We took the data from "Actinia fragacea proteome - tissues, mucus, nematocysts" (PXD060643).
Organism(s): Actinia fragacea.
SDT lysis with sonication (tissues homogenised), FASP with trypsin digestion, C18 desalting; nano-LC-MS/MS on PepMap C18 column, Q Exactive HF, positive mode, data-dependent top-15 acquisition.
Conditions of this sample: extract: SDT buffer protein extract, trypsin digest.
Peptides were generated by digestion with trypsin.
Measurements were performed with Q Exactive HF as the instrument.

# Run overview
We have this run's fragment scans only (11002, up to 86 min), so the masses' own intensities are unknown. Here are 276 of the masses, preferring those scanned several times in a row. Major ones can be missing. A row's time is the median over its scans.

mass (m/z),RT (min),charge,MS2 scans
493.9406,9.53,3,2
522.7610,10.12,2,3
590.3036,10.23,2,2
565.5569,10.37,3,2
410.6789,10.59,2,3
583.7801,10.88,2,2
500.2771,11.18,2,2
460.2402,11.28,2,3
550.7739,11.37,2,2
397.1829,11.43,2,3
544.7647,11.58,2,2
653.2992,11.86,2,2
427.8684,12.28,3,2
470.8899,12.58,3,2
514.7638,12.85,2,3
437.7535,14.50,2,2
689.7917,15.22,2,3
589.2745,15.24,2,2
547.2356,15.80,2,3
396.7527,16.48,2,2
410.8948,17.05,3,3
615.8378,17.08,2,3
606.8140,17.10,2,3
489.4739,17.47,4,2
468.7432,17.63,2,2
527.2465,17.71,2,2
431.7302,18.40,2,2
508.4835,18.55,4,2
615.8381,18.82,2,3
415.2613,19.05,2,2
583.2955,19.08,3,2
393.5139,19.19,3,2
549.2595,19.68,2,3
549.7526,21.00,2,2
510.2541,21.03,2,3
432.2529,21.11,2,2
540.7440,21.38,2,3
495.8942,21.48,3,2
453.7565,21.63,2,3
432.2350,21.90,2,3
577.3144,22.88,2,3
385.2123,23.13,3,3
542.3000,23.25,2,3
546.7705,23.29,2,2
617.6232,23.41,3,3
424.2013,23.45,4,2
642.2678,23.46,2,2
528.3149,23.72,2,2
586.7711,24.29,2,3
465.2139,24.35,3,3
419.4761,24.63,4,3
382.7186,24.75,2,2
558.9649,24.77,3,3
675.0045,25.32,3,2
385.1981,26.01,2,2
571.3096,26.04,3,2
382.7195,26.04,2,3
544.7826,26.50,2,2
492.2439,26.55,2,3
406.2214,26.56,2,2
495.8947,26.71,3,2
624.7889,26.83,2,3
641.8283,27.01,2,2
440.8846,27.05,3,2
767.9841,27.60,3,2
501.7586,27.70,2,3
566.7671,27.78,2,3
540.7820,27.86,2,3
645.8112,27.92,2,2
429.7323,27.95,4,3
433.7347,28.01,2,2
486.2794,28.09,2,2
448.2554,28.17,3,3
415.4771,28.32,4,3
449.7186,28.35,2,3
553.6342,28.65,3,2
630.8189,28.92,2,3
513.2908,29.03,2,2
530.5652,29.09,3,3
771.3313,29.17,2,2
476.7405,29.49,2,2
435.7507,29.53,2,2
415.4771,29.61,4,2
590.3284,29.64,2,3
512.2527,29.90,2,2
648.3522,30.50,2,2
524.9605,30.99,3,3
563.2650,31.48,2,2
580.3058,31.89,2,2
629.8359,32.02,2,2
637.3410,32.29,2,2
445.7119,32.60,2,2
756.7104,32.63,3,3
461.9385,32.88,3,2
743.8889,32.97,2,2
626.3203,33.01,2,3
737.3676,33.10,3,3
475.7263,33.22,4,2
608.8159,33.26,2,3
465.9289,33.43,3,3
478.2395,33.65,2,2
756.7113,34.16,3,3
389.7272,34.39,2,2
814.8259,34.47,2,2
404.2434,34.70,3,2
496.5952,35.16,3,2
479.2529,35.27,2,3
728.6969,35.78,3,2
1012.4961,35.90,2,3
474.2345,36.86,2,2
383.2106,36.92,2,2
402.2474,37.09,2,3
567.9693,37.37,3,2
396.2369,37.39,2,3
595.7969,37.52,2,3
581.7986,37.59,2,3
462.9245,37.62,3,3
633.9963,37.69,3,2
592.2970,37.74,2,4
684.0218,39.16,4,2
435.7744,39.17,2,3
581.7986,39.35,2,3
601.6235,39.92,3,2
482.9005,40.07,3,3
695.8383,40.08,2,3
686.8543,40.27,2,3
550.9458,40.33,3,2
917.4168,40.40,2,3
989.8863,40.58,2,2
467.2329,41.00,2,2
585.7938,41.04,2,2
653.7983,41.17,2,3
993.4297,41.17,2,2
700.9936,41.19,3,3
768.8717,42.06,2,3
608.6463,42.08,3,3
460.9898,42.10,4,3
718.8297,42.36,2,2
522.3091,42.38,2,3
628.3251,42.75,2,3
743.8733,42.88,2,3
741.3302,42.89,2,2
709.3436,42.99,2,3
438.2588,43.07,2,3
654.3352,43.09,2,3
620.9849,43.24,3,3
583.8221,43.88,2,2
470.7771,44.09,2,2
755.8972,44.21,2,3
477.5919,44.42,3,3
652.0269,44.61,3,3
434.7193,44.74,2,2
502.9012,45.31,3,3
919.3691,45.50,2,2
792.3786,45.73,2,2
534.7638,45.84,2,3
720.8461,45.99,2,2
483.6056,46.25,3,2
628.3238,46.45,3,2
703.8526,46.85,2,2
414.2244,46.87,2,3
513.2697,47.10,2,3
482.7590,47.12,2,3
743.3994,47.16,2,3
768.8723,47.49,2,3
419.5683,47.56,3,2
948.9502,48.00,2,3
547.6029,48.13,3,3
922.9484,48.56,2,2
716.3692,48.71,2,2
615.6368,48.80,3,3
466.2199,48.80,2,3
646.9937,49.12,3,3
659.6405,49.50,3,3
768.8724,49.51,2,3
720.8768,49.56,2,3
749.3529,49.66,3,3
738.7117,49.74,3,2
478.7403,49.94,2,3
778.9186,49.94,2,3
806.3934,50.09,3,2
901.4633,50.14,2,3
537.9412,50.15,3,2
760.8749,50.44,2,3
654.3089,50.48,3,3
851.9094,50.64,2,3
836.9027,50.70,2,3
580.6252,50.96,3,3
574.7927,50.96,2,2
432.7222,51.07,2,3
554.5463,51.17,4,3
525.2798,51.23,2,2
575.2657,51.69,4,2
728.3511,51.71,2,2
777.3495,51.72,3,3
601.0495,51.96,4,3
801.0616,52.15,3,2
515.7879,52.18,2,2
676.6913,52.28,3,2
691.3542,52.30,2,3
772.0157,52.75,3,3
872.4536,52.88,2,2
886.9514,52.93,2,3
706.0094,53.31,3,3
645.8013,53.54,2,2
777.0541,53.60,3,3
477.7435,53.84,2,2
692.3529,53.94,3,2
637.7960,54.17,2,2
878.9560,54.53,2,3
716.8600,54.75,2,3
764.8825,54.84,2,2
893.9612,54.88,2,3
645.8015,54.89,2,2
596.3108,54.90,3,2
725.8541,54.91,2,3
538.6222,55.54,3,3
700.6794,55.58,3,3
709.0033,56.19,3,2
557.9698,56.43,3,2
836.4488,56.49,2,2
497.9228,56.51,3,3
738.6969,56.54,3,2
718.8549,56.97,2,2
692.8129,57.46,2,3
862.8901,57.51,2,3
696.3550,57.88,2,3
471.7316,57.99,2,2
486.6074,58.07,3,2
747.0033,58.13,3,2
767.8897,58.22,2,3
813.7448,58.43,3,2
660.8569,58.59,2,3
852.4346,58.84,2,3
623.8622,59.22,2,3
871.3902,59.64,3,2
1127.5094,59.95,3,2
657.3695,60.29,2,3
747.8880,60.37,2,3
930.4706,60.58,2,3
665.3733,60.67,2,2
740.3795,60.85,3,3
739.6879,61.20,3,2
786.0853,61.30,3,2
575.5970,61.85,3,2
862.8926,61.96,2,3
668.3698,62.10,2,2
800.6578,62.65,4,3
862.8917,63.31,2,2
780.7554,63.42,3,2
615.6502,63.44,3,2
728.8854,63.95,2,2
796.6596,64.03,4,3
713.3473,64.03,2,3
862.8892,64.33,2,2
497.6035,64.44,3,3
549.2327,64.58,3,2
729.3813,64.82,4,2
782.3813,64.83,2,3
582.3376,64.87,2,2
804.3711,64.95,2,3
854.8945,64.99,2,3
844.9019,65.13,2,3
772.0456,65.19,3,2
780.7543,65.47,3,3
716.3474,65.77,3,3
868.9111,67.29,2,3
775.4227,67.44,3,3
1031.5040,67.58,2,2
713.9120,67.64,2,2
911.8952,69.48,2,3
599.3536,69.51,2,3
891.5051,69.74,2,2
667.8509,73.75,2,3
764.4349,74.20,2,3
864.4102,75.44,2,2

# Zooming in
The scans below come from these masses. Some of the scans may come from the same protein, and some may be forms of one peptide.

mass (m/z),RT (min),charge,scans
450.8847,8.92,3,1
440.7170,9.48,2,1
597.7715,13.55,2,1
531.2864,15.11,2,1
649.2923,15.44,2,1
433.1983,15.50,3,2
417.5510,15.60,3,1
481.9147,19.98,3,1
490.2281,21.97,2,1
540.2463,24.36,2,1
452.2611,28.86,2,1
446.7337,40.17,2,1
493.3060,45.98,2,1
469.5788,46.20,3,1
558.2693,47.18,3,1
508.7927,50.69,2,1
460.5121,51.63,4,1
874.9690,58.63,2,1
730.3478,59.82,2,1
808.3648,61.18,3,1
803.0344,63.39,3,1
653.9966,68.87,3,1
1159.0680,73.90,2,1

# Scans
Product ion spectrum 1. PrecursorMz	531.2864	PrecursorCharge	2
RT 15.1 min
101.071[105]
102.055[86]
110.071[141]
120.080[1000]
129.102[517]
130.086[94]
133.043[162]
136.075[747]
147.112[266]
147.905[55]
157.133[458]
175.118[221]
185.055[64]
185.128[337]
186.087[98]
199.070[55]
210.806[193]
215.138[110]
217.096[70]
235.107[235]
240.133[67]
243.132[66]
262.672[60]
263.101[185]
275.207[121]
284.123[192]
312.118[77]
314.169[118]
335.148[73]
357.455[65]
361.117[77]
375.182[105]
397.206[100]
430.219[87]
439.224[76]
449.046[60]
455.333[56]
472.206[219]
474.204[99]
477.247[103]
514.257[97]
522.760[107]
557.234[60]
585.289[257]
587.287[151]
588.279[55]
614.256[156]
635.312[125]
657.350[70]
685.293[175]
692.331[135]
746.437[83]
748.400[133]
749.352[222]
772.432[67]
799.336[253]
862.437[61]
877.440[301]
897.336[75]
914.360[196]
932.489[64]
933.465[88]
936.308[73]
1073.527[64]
Ion assignments: 147.112 y1 +K, 275.207 y2 +K, 635.312 y5 +C(cam)AE, 748.400 y6 +L, 877.440 y7 +E, 439.224 y7 2+, 185.128 b2 +AL, 314.169 b3 +E, 587.287 b5 +LC(cam), 129.102 y1-H2O, 130.086 y1-NH3, 430.219 y7-H2O 2+, 157.133 a2, 361.117 internal C(cam)AE, 102.055 imm(E), 133.043 imm(C(cam))
Suggested sequence: ALELC(cam)AEKK
Confidence in the match: 0.99
Could also be: nothing close

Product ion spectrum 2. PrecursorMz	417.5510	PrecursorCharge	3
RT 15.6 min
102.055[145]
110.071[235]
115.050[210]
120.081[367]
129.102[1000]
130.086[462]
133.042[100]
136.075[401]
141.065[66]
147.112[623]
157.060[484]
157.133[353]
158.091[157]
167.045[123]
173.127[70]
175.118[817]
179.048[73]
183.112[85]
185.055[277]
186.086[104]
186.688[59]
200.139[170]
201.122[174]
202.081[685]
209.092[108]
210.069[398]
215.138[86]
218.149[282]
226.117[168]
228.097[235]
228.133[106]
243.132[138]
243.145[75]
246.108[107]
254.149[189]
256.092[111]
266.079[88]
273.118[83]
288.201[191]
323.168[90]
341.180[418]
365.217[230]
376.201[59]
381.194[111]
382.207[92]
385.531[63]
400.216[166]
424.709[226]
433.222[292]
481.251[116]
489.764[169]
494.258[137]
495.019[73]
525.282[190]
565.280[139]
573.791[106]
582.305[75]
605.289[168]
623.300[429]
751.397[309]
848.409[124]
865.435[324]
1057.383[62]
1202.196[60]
Ion assignments: none
Suggested sequence: unidentified

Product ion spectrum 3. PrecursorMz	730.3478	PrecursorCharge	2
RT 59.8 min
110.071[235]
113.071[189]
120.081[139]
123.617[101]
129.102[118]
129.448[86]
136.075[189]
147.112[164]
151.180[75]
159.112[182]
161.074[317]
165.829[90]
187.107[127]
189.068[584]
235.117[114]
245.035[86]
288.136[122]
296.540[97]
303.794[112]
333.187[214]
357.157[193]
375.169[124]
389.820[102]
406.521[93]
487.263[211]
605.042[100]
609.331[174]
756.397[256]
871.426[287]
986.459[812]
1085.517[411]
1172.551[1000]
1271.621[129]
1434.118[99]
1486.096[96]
Ion assignments: 333.187 y3 +GTR, 609.331 y5 +YI, 756.397 y6 +F, 871.426 y7 +D, 986.459 y8 +D, 1085.517 y9 +V, 1172.551 y10 +S, 1271.621 y11 +V, 189.068 b2 +GM, 288.136 b3 +V, 375.169 b4 +S, 357.157 b4-H2O, 161.074 a2, 159.112 internal VS-CO, 187.107 internal VS, 120.081 imm(F), 136.075 imm(Y)
Suggested sequence: GMVSVDDFYIGTR
Confidence in the match: 0.99
Could also be: nothing close

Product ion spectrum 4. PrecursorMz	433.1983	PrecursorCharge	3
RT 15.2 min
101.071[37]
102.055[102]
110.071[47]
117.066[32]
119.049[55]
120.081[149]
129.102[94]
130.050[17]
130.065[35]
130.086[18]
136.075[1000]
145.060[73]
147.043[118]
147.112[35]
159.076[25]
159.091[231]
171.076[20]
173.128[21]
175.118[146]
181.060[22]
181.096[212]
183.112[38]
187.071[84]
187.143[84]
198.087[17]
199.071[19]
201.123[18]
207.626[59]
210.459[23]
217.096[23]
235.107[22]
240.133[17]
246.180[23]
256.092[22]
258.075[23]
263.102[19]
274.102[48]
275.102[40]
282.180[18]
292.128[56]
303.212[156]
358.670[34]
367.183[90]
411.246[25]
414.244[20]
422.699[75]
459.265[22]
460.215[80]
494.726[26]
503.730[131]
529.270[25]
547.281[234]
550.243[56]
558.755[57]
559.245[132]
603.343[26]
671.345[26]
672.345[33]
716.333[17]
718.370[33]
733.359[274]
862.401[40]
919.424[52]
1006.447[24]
Ion assignments: 175.118 y1 +R, 303.212 y2 +K, 547.281 y4 +DE, 733.359 y5 +W, 367.183 y5 2+, 862.401 y6 +E, 919.424 y7 +G, 460.215 y7 2+, 1006.447 y8 +S, 503.730 y8 2+, 292.128 b2 +YQ, 414.244 y3-H2O, 207.626 y3-H2O 2+, 529.270 y4-H2O, 716.333 y5-NH3, 358.670 y5-NH3 2+, 422.699 y6-H2O 2+, 494.726 y8-H2O 2+, 558.755 y9-H2O 2+, 559.245 y9-NH3 2+, 275.102 b2-NH3, 117.066 internal SG-CO, 145.060 internal SG, 159.076 internal GE-CO, 187.071 internal GE, 256.092 internal SGE-H2O, 274.102 internal SGE, 101.071 imm(Q), 102.055 imm(E), 136.075 imm(Y), 159.091 imm(W)
Suggested sequence: YQSGEWDEKR
Confidence in the match: 0.99
Could also be: nothing close

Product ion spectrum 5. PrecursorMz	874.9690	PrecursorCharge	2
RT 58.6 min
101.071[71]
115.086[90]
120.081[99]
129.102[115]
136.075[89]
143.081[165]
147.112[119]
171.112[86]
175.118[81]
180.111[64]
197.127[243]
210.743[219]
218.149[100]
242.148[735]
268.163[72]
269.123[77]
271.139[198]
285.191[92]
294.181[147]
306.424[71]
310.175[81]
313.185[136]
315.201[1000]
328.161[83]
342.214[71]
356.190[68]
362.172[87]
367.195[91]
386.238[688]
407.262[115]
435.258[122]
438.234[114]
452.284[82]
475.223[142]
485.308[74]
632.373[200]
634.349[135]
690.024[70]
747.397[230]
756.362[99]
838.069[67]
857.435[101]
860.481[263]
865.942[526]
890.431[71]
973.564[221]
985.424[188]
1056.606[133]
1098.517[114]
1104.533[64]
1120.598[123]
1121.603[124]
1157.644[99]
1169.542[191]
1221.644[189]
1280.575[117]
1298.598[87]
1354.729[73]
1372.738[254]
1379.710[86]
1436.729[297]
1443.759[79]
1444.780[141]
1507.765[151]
Ion assignments: 147.112 y1 +K, 218.149 y2 +A, 315.201 y3 +P, 386.238 y4 +A, 485.308 y5 +V, 632.373 y6 +F, 747.397 y7 +D, 860.481 y8 +I, 973.564 y9 +I, 1120.598 y10 +M(ox), 1221.644 y11 +T, 1379.710 y13 +GT, 1436.729 y14 +G, 1507.765 y15 +A, 143.081 b2 +AA, 242.148 b3 +V, 313.185 b4 +A, 129.102 y1-H2O, 1056.606 y10-CH4SO, 1157.644 y11-CH4SO, 1372.738 y14-CH4SO, 115.086 a2, 285.191 a4, 171.112 internal AV, 268.163 internal VAP, 362.172 internal TM(ox)I, 120.081 imm(F), 1121.603 y10 iso1
Suggested sequence: AAVAGGTTM(ox)IIDFVAPAK
Confidence in the match: 0.99
Could also be: nothing close

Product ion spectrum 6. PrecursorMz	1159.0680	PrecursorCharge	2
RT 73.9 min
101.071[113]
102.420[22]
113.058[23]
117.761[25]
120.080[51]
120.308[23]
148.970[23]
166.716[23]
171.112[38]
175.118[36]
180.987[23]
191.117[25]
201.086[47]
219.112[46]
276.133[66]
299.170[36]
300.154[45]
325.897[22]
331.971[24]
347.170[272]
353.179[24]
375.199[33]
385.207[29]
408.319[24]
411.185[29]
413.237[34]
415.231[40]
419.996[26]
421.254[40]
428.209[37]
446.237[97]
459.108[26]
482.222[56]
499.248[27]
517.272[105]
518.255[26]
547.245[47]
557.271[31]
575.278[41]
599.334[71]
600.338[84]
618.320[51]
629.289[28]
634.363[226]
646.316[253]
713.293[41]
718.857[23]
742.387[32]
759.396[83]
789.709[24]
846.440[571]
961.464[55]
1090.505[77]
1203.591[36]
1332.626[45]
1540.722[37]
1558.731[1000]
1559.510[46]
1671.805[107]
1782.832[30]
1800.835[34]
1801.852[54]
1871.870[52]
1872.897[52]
Ion assignments: 175.118 y1 +R, 421.254 y3 +FV, 634.363 y6 +GGV, 846.440 y8 +PD, 961.464 y9 +D, 1090.505 y10 +E, 1203.591 y11 +I, 1332.626 y12 +E, 1558.731 y14 +PE, 1671.805 y15 +I, 1800.835 y16 +E, 1871.870 y17 +A, 219.112 b2 +AF, 347.170 b3 +Q, 446.237 b4 +V, 517.272 b5 +A, 646.316 b6 +E, 759.396 b7 +I, 1540.722 y14-H2O, 1782.832 y16-H2O, 629.289 b6-NH3, 191.117 a2, 618.320 a6, 171.112 internal VA, 201.086 internal AE, 276.133 internal FQ, 299.170 internal QVA, 300.154 internal VAE, 375.199 internal FQV, 413.237 internal VAEI, 428.209 internal QVAE, 713.293 internal PEEIED, 101.071 imm(Q), 120.080 imm(F), 1801.852 y16 iso1
Suggested sequence: AFQVAEIPEEIEDPDGGVFVR
Confidence in the match: 0.99
Could also be: nothing close

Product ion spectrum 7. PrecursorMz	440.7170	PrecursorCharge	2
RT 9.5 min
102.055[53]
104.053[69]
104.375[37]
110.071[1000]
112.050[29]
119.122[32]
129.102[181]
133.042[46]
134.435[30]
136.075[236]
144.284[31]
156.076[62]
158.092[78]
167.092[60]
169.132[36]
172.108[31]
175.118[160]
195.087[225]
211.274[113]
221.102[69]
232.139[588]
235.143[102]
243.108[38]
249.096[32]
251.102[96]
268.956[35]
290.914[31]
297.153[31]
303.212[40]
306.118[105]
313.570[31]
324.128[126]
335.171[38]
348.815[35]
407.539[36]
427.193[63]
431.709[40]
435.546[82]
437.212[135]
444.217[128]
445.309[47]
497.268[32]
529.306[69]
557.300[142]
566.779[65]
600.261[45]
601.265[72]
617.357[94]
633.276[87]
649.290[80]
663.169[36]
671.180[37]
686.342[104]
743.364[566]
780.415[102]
Ion assignments: 175.118 y1 +R, 232.139 y2 +G, 444.217 y4 +PD, 557.300 y5 +L, 686.342 y6 +E, 743.364 y7 +G, 195.087 b2 +HG, 324.128 b3 +E, 437.212 b4 +L, 649.290 b6 +PD, 158.092 y1-NH3, 427.193 y4-NH3, 306.118 b3-H2O, 167.092 a2, 431.709 precursor-H2O 2+, 102.055 imm(E), 110.071 imm(H)
Suggested sequence: HGELPDGR
Confidence in the match: 0.99
Could also be: nothing close

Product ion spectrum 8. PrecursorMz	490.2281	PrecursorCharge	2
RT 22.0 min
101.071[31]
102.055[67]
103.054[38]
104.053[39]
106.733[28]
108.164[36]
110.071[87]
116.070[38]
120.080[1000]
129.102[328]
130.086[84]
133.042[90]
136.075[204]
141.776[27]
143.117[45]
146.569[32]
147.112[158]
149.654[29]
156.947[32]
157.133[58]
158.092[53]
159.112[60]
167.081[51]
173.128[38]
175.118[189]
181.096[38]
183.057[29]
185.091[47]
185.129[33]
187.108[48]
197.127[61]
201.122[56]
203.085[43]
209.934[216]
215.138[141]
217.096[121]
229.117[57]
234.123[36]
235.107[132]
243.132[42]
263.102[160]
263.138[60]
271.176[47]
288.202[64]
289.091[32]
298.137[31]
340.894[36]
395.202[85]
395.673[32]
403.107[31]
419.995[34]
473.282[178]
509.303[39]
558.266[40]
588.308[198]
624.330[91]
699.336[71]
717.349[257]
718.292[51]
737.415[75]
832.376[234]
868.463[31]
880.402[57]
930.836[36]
Ion assignments: 175.118 y1 +R, 288.202 y2 +L, 473.282 y4 +GQ, 588.308 y5 +D, 717.349 y6 +E, 832.376 y7 +D, 263.102 b2 +FD, 158.092 y1-NH3, 271.176 y2-NH3, 699.336 y6-H2O, 235.107 a2, 101.071 imm(Q), 102.055 imm(E), 120.080 imm(F)
Suggested sequence: FDEDGQLR
Confidence in the match: 0.99
Could also be: nothing close

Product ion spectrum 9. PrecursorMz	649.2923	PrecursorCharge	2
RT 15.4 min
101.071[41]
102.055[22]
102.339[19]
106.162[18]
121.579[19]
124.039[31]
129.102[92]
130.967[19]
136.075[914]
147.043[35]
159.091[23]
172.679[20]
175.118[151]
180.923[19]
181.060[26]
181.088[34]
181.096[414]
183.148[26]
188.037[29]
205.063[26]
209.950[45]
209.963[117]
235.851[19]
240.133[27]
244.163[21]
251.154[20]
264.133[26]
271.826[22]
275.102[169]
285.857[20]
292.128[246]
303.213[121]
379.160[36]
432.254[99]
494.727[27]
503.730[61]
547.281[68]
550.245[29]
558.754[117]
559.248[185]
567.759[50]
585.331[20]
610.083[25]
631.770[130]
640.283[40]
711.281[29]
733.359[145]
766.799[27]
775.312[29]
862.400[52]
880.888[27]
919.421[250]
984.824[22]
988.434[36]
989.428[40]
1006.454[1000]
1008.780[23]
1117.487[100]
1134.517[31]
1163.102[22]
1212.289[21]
Same neutral mass as scan 4, in a different charge state and at about the same time. The peaks in common include that scan's y1, y2, y4, y5, y6, y7, y8 and y8 2+.
Ion assignments: 175.118 y1 +R, 303.213 y2 +K, 432.254 y3 +E, 547.281 y4 +D, 733.359 y5 +W, 862.400 y6 +E, 919.421 y7 +G, 1006.454 y8 +S, 503.730 y8 2+, 1134.517 y9 +Q, 567.759 y9 2+, 292.128 b2 +YQ, 379.160 b3 +S, 988.434 y8-H2O, 989.428 y8-NH3, 494.727 y8-H2O 2+, 1117.487 y9-NH3, 558.754 y9-H2O 2+, 559.248 y9-NH3 2+, 275.102 b2-NH3, 264.133 a2, 640.283 precursor-H2O 2+, 101.071 imm(Q), 102.055 imm(E), 136.075 imm(Y), 159.091 imm(W)
Suggested sequence: YQSGEWDEKR
Confidence in the match: 0.99
Could also be: nothing close

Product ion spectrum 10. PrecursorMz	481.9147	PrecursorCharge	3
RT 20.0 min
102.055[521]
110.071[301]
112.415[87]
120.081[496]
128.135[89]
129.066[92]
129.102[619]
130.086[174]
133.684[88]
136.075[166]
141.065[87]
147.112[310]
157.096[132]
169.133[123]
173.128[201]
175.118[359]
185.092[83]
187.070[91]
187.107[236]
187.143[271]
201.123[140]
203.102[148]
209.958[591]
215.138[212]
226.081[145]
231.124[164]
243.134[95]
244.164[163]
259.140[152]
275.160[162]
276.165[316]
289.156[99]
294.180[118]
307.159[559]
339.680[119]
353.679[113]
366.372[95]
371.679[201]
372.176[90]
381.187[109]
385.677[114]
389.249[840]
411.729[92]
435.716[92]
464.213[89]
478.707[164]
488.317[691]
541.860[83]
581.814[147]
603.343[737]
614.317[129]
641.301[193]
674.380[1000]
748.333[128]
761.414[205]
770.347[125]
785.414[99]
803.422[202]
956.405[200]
Ion assignments: 175.118 y1 +R, 276.165 y2 +T, 389.249 y3 +I, 488.317 y4 +V, 603.343 y5 +D, 674.380 y6 +A, 803.422 y7 +E, 381.187 b3 +KHD, 641.301 b5 +M(ox)L, 770.347 b6 +E, 385.677 b6 2+, 956.405 b8 +AD, 478.707 b8 2+, 259.140 y2-NH3, 785.414 y7-H2O, 187.070 internal AD, 187.143 internal IT-CO, 215.138 internal IT, 243.134 internal LE, 102.055 imm(E), 110.071 imm(H)
Suggested sequence: KHDM(ox)LEADVITR
Confidence in the match: 0.99
Could also be: nothing close

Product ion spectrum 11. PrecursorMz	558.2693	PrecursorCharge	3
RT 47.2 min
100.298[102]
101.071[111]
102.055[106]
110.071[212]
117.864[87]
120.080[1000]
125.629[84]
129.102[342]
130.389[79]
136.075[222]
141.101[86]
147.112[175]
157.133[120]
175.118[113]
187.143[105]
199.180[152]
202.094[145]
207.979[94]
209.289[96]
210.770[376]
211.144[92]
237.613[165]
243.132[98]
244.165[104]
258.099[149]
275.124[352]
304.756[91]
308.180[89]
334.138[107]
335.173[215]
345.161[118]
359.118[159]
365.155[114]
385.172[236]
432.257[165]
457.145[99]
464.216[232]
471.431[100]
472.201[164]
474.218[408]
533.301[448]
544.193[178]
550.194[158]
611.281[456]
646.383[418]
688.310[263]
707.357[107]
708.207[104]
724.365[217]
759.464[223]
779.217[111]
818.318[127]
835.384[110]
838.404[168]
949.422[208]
Ion assignments: 147.112 y1 +K, 335.173 y3 +GM, 464.216 y4 +E, 611.281 y5 +F, 724.365 y6 +I, 838.404 y7 +N, 275.124 b2 +HH, 202.094 b3 2+ +Q, 474.218 b4 +A, 237.613 b4 2+, 688.310 b6 +VD, 835.384 b7 +F, 949.422 b8 +N, 129.102 y1-H2O, 385.172 b3-H2O, 334.138 internal FEG, 101.071 imm(Q), 102.055 imm(E), 110.071 imm(H), 120.080 imm(F)
Suggested sequence: HHQAVDFNIFEGMK
Confidence in the match: 0.99
Could also be: nothing close

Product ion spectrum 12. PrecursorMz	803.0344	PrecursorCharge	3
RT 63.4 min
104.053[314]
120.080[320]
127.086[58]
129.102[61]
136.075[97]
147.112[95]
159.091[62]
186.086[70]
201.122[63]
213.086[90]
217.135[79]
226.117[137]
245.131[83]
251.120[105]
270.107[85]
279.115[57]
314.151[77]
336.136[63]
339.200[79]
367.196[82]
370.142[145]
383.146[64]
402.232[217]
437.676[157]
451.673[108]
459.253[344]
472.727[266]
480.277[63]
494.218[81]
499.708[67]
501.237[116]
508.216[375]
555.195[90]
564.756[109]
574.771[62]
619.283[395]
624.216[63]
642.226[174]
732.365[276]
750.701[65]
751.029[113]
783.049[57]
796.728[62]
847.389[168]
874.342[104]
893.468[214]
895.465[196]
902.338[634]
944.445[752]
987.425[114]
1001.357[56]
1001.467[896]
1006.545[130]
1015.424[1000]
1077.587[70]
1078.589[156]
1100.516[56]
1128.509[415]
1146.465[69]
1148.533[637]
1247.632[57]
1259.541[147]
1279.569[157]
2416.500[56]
Ion assignments: 147.112 y1 +K, 402.232 y4 +PGT, 459.253 y5 +G, 619.283 y6 +C(cam), 732.365 y7 +I, 847.389 y8 +D, 944.445 y9 +P, 472.727 y9 2+, 1001.467 y10 +G, 501.237 y10 2+, 1148.533 y11 +F, 574.771 y11 2+, 1279.569 y12 +M, 383.146 b3 +NMH, 555.195 b5 +GD, 642.226 b6 +S, 370.142 b7 2+ +P, 902.338 b8 +Y, 451.673 b8 2+, 1015.424 b9 +L, 508.216 b9 2+, 1128.509 b10 +I, 564.756 b10 2+, 1259.541 b11 +M, 129.102 y1-H2O, 624.216 b6-H2O, 499.708 b9-NH3 2+, 874.342 a8, 987.425 a9, 1100.516 a10, 213.086 internal PD, 217.135 internal IM-CO, 245.131 internal IM, 251.120 internal MF-CO, 270.107 internal GPD, 279.115 internal MF, 336.136 internal MFG, 104.053 imm(M), 120.080 imm(F), 136.075 imm(Y)
Suggested sequence: NMHGDSPYLIMFGPDIC(cam)GPGTK
Confidence in the match: 0.99
Could also be: nothing close

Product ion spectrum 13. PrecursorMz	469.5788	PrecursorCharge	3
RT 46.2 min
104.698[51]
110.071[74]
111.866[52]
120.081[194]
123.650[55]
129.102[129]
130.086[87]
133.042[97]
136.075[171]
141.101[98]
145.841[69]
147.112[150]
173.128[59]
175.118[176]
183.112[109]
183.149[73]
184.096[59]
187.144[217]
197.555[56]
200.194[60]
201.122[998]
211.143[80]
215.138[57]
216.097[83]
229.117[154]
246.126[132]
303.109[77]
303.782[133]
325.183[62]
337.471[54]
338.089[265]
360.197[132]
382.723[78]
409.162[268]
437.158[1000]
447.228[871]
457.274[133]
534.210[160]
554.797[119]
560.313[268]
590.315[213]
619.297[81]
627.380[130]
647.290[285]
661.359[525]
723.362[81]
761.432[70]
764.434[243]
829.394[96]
Ion assignments: 175.118 y1 +R, 360.197 y3 +QG, 447.228 y4 +S, 560.313 y5 +I, 661.359 y6 +T, 338.089 b3 +C(pyrocam)HG, 437.158 b4 +V, 534.210 b5 +P, 647.290 b6 +L, 829.394 b8-H2O, 409.162 a4, 619.297 a6, 173.128 internal VT-CO, 183.112 internal VT-H2O, 183.149 internal PL-CO, 187.144 internal TI-CO, 201.122 internal VT, 211.143 internal PL, 215.138 internal TI, 216.097 internal SQ, 110.071 imm(H)
Suggested sequence: C(pyrocam)HGVPLVTISQGR
Confidence in the match: 0.70
Could also be: nothing close

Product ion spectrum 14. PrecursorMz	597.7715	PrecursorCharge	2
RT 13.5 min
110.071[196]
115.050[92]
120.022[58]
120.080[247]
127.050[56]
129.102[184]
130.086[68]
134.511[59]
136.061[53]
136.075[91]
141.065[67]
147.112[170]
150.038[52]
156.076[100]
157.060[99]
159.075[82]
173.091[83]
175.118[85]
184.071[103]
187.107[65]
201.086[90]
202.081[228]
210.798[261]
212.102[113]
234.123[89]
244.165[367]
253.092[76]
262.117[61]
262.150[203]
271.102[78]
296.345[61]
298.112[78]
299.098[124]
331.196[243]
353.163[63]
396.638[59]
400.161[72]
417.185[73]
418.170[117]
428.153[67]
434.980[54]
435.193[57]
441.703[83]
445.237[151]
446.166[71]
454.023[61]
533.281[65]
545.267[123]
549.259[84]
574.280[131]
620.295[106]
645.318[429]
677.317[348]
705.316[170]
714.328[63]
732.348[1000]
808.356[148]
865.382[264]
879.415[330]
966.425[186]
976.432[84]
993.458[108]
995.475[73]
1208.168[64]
Ion assignments: 147.112 y1 +K, 244.165 y2 +P, 331.196 y3 +S, 445.237 y4 +N, 574.280 y5 +E, 645.318 y6 +A, 732.348 y7 +S, 879.415 y8 +F, 993.458 y9 +N, 115.050 b2 +GG, 202.081 b3 +S, 129.102 y1-H2O, 130.086 y1-NH3, 976.432 y9-NH3, 184.071 b3-H2O, 298.112 b4-H2O, 299.098 b4-NH3, 446.166 b5-NH3, 141.065 internal SA-H2O, 159.075 internal SA, 173.091 internal AE-CO, 201.086 internal AE, 234.123 internal NF-CO, 262.117 internal NF, 120.080 imm(F)
Suggested sequence: GGSNFSAENSPK
Confidence in the match: 0.99
Could also be: nothing close

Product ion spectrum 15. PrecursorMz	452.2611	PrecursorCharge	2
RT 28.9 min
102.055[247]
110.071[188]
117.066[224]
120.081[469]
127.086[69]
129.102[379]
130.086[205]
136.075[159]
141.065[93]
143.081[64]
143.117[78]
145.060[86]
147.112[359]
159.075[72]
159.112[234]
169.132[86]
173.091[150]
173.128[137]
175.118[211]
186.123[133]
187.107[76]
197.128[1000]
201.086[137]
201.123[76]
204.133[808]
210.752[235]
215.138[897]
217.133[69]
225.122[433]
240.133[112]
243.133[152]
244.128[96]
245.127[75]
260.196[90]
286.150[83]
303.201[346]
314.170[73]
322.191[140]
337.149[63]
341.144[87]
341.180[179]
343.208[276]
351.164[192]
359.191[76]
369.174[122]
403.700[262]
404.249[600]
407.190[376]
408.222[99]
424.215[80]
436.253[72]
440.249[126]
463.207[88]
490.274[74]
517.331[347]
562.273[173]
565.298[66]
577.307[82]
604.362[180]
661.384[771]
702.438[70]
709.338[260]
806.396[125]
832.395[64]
Ion assignments: 147.112 y1 +K, 204.133 y2 +G, 303.201 y3 +V, 404.249 y4 +T, 517.331 y5 +L, 604.362 y6 +S, 661.384 y7 +G, 243.133 b2 +EL, 129.102 y1-H2O, 130.086 y1-NH3, 186.123 y2-H2O, 187.107 y2-NH3, 322.191 y7-H2O 2+, 225.122 b2-H2O, 369.174 b4-H2O, 102.055 a1, 215.138 a2, 117.066 internal GS-CO, 145.060 internal GS, 173.128 internal SL-CO, 201.123 internal SL, 359.191 internal GSLT
Suggested sequence: ELGSLTVGK
Confidence in the match: 0.99
Could also be: nothing close

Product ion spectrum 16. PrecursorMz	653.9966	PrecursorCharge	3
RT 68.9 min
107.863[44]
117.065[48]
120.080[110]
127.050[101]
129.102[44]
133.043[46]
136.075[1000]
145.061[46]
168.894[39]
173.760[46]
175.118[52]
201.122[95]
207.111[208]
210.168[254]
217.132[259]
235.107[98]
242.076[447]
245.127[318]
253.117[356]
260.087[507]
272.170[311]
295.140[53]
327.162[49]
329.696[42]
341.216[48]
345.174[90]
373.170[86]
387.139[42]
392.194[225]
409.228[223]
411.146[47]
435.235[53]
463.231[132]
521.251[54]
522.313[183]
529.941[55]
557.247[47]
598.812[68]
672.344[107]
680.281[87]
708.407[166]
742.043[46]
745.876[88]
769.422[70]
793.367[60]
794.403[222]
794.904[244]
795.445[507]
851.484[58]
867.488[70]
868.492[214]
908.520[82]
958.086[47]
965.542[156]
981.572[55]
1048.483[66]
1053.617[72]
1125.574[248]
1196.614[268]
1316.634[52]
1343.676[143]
Ion assignments: 175.118 y1 +R, 272.170 y2 +P, 409.228 y3 +H, 522.313 y4 +I, 708.407 y6 +SV, 795.445 y7 +S, 908.520 y8 +I, 965.542 y9 +G, 1125.574 y10 +C(cam), 1196.614 y11 +A, 598.812 y11 2+, 1343.676 y12 +F, 672.344 y12 2+, 745.876 y13 2+ +F, 794.403 y14 2+ +P, 145.061 b2 +GS, 260.087 b3 +D, 373.170 b4 +L, 127.050 b2-H2O, 242.076 b3-H2O, 117.065 a2, 345.174 a4, 201.122 internal IS, 217.132 internal PF-CO, 245.127 internal PF, 295.140 internal FF, 392.194 internal PFF, 463.231 internal PFFA, 680.281 internal PFFAC(cam)G, 120.080 imm(F), 133.043 imm(C(cam)), 794.904 y14 2+ iso1
Suggested sequence: GSDLPFFAC(cam)GISSVIHPR
Confidence in the match: 0.99
Could also be: nothing close

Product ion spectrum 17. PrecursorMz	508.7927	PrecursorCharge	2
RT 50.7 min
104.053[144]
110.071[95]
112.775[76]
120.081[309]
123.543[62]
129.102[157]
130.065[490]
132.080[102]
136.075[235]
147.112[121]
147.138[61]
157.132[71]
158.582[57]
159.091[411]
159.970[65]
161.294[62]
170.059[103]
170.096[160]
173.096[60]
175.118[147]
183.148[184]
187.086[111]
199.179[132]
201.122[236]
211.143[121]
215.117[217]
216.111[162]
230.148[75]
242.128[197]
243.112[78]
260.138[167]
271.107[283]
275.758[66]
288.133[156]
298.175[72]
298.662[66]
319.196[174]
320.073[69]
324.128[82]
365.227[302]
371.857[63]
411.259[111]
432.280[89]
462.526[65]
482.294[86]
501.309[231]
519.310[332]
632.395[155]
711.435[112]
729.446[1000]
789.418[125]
Ion assignments: 147.112 y1 +K, 319.196 y3 +AT, 432.280 y4 +L, 519.310 y5 +S, 632.395 y6 +L, 729.446 y7 +P, 365.227 y7 2+, 288.133 b2 +WT, 129.102 y1-H2O, 230.148 y2-H2O, 711.435 y7-H2O, 260.138 a2, 183.148 internal PL-CO, 201.122 internal LS, 211.143 internal PL, 298.175 internal PLS, 411.259 internal PLSL, 482.294 internal PLSLA, 159.091 imm(W)
Suggested sequence: WTPLSLATK
Confidence in the match: 0.99
Could also be: nothing close

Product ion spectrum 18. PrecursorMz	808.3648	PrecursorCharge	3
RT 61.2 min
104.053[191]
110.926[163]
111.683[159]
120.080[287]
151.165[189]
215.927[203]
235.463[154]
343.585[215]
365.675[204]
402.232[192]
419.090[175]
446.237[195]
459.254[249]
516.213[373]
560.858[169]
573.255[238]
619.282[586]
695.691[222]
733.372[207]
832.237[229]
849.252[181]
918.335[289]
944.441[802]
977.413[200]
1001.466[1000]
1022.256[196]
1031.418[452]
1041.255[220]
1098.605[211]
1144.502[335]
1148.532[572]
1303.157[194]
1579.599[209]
Compared with scan 12, the neutral mass is about 15.99 Da heavier. Shared peaks include scan 12's y4, y5, y6, y9, y10 and y11. Moved by the same mass, divided by the ion's charge: scan 12's b8 to 918.335, b9 to 1031.418, b9 2+ to 516.213, b10 to 1144.502.
Ion assignments: 402.232 y4, 459.254 y5 +G, 619.282 y6 +C(cam), 944.441 y9 +PDI, 1001.466 y10 +G, 1148.532 y11 +F, 918.335 b8, 1031.418 b9 +L, 516.213 b9 2+, 1144.502 b10 +I, 104.053 imm(M), 120.080 imm(F)
Suggested sequence: NM(ox)HGDSPYLIMFGPDIC(cam)GPGTK
Confidence in the match: 0.90
Could also be: nothing close

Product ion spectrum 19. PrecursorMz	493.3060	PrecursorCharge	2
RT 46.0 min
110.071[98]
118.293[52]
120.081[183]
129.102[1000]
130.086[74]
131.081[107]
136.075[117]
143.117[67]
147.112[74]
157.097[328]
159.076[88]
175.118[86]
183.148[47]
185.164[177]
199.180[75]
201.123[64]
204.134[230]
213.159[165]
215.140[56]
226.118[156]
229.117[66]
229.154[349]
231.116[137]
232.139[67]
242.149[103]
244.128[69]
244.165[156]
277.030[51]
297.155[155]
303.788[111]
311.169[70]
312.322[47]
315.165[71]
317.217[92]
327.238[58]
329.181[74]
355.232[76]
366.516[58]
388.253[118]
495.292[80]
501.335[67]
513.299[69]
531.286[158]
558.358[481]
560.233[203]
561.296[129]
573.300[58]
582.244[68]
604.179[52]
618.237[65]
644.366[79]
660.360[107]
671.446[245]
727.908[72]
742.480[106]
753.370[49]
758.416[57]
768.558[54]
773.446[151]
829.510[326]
Ion assignments: 147.112 y1 +K, 204.134 y2 +G, 317.217 y3 +L, 388.253 y4 +A, 501.335 y5 +L, 558.358 y6 +G, 671.446 y7 +I, 742.480 y8 +A, 829.510 y9 +S, 157.097 b2 +GV, 244.128 b3 +S, 315.165 b4 +A, 130.086 y1-NH3, 226.118 b3-H2O, 297.155 b4-H2O, 129.102 a2, 131.081 internal SA-CO, 159.076 internal SA, 242.149 internal AIG, 329.181 internal SAIG, 355.232 internal AIGL
Suggested sequence: GVSAIGLALGK
Confidence in the match: 0.99
Could also be: nothing close

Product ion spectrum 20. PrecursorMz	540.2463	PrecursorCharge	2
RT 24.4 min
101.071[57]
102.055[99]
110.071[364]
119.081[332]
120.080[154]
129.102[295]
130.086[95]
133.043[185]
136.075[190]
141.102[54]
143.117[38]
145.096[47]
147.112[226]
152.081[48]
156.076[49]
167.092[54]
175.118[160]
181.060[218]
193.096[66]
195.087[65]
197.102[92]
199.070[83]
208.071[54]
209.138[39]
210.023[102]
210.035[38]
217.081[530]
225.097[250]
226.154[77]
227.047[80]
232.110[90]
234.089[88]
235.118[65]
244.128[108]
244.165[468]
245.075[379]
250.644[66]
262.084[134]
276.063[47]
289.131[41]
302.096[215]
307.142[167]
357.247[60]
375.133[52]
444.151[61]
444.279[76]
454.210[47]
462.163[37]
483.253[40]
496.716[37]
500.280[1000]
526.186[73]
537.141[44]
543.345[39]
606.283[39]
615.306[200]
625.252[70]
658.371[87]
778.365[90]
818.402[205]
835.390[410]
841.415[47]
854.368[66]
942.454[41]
Ion assignments: 147.112 y1 +K, 244.165 y2 +P, 357.247 y3 +L, 444.279 y4 +S, 543.345 y5 +V, 658.371 y6 +D, 818.402 y7 +C(cam), 262.084 b2 +TC(cam), 537.141 b4 +C(cam)D, 129.102 y1-H2O, 130.086 y1-NH3, 226.154 y2-H2O, 234.089 a2, 133.043 imm(C(cam))
Suggested sequence: TC(cam)C(cam)DVSLPK
Confidence in the match: 0.99
Could also be: nothing close

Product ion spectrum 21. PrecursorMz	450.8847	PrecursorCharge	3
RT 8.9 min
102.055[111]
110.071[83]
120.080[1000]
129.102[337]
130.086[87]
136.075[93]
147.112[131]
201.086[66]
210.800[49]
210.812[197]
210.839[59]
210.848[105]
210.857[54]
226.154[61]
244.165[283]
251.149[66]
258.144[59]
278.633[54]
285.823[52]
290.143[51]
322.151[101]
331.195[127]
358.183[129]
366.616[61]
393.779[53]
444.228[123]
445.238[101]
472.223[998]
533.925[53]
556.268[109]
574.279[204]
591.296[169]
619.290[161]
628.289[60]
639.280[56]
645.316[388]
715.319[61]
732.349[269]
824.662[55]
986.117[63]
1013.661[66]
Against scan 14, the neutral mass is about 156.10 Da heavier. The peaks in common include scan 14's y1, y2, y3, y4, y5, y6 and y7. Moved by the same mass: scan 14's b3 to 358.183 (b4 here).
Ion assignments: 147.112 y1 +K, 244.165 y2 +P, 331.195 y3 +S, 445.238 y4 +N, 574.279 y5 +E, 645.316 y6 +A, 732.349 y7 +S, 358.183 b4, 472.223 b5 +N, 619.290 b6 +F, 129.102 y1-H2O, 130.086 y1-NH3, 226.154 y2-H2O, 556.268 y5-H2O, 628.289 y6-NH3, 715.319 y7-NH3, 444.228 a5, 591.296 a6, 201.086 internal AE, 102.055 imm(E), 120.080 imm(F)
Suggested sequence: RGGSNFSAENSPK
Confidence in the match: 0.99
Could also be: nothing close

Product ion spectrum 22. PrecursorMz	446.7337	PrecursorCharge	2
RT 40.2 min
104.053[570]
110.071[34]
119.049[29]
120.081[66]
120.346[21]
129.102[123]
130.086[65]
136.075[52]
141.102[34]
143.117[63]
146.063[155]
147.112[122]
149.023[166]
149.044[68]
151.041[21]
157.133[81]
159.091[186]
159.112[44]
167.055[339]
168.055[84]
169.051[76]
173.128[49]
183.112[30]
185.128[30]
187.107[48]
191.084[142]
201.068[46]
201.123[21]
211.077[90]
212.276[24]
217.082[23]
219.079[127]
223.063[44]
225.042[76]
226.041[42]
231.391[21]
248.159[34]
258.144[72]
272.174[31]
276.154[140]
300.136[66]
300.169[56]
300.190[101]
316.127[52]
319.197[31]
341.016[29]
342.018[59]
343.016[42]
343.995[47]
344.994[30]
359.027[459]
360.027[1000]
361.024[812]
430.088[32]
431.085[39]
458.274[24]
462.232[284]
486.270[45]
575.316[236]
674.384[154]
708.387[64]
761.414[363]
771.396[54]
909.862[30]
Ion assignments: 147.112 y1 +K, 276.154 y2 +E, 462.232 y3 +W, 575.316 y4 +L, 674.384 y5 +V, 761.414 y6 +S, 219.079 b2 +MS, 129.102 y1-H2O, 130.086 y1-NH3, 258.144 y2-H2O, 201.068 b2-H2O, 300.136 b3-H2O, 191.084 a2, 300.190 internal SVL, 486.270 internal SVLW, 104.053 imm(M), 159.091 imm(W)
Suggested sequence: MSVLWEK
Confidence in the match: 0.99
Could also be: nothing close

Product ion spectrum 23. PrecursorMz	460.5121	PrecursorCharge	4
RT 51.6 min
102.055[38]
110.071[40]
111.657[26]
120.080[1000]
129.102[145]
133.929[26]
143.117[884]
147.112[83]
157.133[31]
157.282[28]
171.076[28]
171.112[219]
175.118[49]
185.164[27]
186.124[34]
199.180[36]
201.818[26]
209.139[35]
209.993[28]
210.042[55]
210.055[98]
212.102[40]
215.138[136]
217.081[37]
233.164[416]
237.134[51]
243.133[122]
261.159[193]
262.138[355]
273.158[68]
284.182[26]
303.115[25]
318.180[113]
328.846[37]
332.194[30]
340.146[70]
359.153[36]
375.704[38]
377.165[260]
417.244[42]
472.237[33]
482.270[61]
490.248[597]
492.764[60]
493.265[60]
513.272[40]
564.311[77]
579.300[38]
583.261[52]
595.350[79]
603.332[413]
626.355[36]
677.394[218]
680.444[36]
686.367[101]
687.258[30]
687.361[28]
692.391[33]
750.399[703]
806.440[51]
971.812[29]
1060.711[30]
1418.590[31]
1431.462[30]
Ion assignments: none
Suggested sequence: unassigned

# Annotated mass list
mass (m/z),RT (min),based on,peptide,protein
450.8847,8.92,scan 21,RGGSNFSAENSPK,PDZ domain-containing protein GIPC1-like (A0A6P8HKH9)
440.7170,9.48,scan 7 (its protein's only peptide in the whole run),HGELPDGR,F-actin-capping protein subunit alpha (A0A6P8JA57) (rests on one peptide)
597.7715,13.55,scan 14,GGSNFSAENSPK,PDZ domain-containing protein GIPC1-like (A0A6P8HKH9)
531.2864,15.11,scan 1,ALELC(cam)AEKK,Tubulin polymerization-promoting protein family member 2-like (A0A6P8I5G1)
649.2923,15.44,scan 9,YQSGEWDEKR,Calcyphosin-like protein (A0A6P8ICR7)
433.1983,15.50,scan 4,YQSGEWDEKR,Calcyphosin-like protein (A0A6P8ICR7)
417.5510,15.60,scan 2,unassigned,-
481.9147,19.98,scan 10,KHDM(ox)LEADVITR,"Spectrin alpha chain, non-erythrocytic 1-like (A0A6P8J9G7)"
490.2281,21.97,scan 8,FDEDGQLR,phosphoenolpyruvate carboxykinase (GTP) (A0A6P8IMW7)
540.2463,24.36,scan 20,TC(cam)C(cam)DVSLPK,Protein LONG AFTER FAR-RED 3-like (A0A6P8I8H4)
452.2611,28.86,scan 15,ELGSLTVGK,Protein LONG AFTER FAR-RED 3-like (A0A6P8I8H4)
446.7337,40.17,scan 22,MSVLWEK,dihydropyrimidinase (A0A6P8JAU8)
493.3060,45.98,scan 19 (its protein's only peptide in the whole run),GVSAIGLALGK,Telomere length and silencing protein 1 homolog (A0A6P8HL62) (rests on one peptide)
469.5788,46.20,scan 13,C(pyrocam)HGVPLVTISQGR (uncertain),"dihydropyrimidinase (A0A6P8JAU8), if the peptide is right"
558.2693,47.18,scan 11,HHQAVDFNIFEGMK,dihydropyrimidinase (A0A6P8JAU8)
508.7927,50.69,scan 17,WTPLSLATK,Protein LONG AFTER FAR-RED 3-like (A0A6P8I8H4)
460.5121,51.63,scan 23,unassigned,-
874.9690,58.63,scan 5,AAVAGGTTM(ox)IIDFVAPAK,dihydropyrimidinase (A0A6P8JAU8)
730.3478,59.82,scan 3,GMVSVDDFYIGTR,dihydropyrimidinase (A0A6P8JAU8)
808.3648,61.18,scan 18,NM(ox)HGDSPYLIMFGPDIC(cam)GPGTK,Calreticulin (A0A6P8J0L6)
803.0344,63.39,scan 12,NMHGDSPYLIMFGPDIC(cam)GPGTK,Calreticulin (A0A6P8J0L6)
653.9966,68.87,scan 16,GSDLPFFAC(cam)GISSVIHPR,coproporphyrinogen oxidase (A0A6P8HGW6)
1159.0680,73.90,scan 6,AFQVAEIPEEIEDPDGGVFVR,Protein LONG AFTER FAR-RED 3-like (A0A6P8I8H4)

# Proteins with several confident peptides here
- Scans 3, 5, 11 and 22: 4 peptides of dihydropyrimidinase (LOC116307765, A0A6P8JAU8, Actinia tenebrosa). These scans cover residues 76-106, 356-362 and 419-432 of its 568 residues. Scan 13 may belong here too.
- Scans 6, 15, 17 and 20: 4 peptides of Protein LONG AFTER FAR-RED 3-like (LOC116297301, A0A6P8I8H4, Actinia tenebrosa). These scans cover residues 194-214, 310-318, 479-487 and 555-563 of its 601 residues.
- Scans 14 and 21: 2 peptides of PDZ domain-containing protein GIPC1-like (LOC116293059, A0A6P8HKH9, Actinia tenebrosa). These scans cover residues 6-18 of its 391 residues.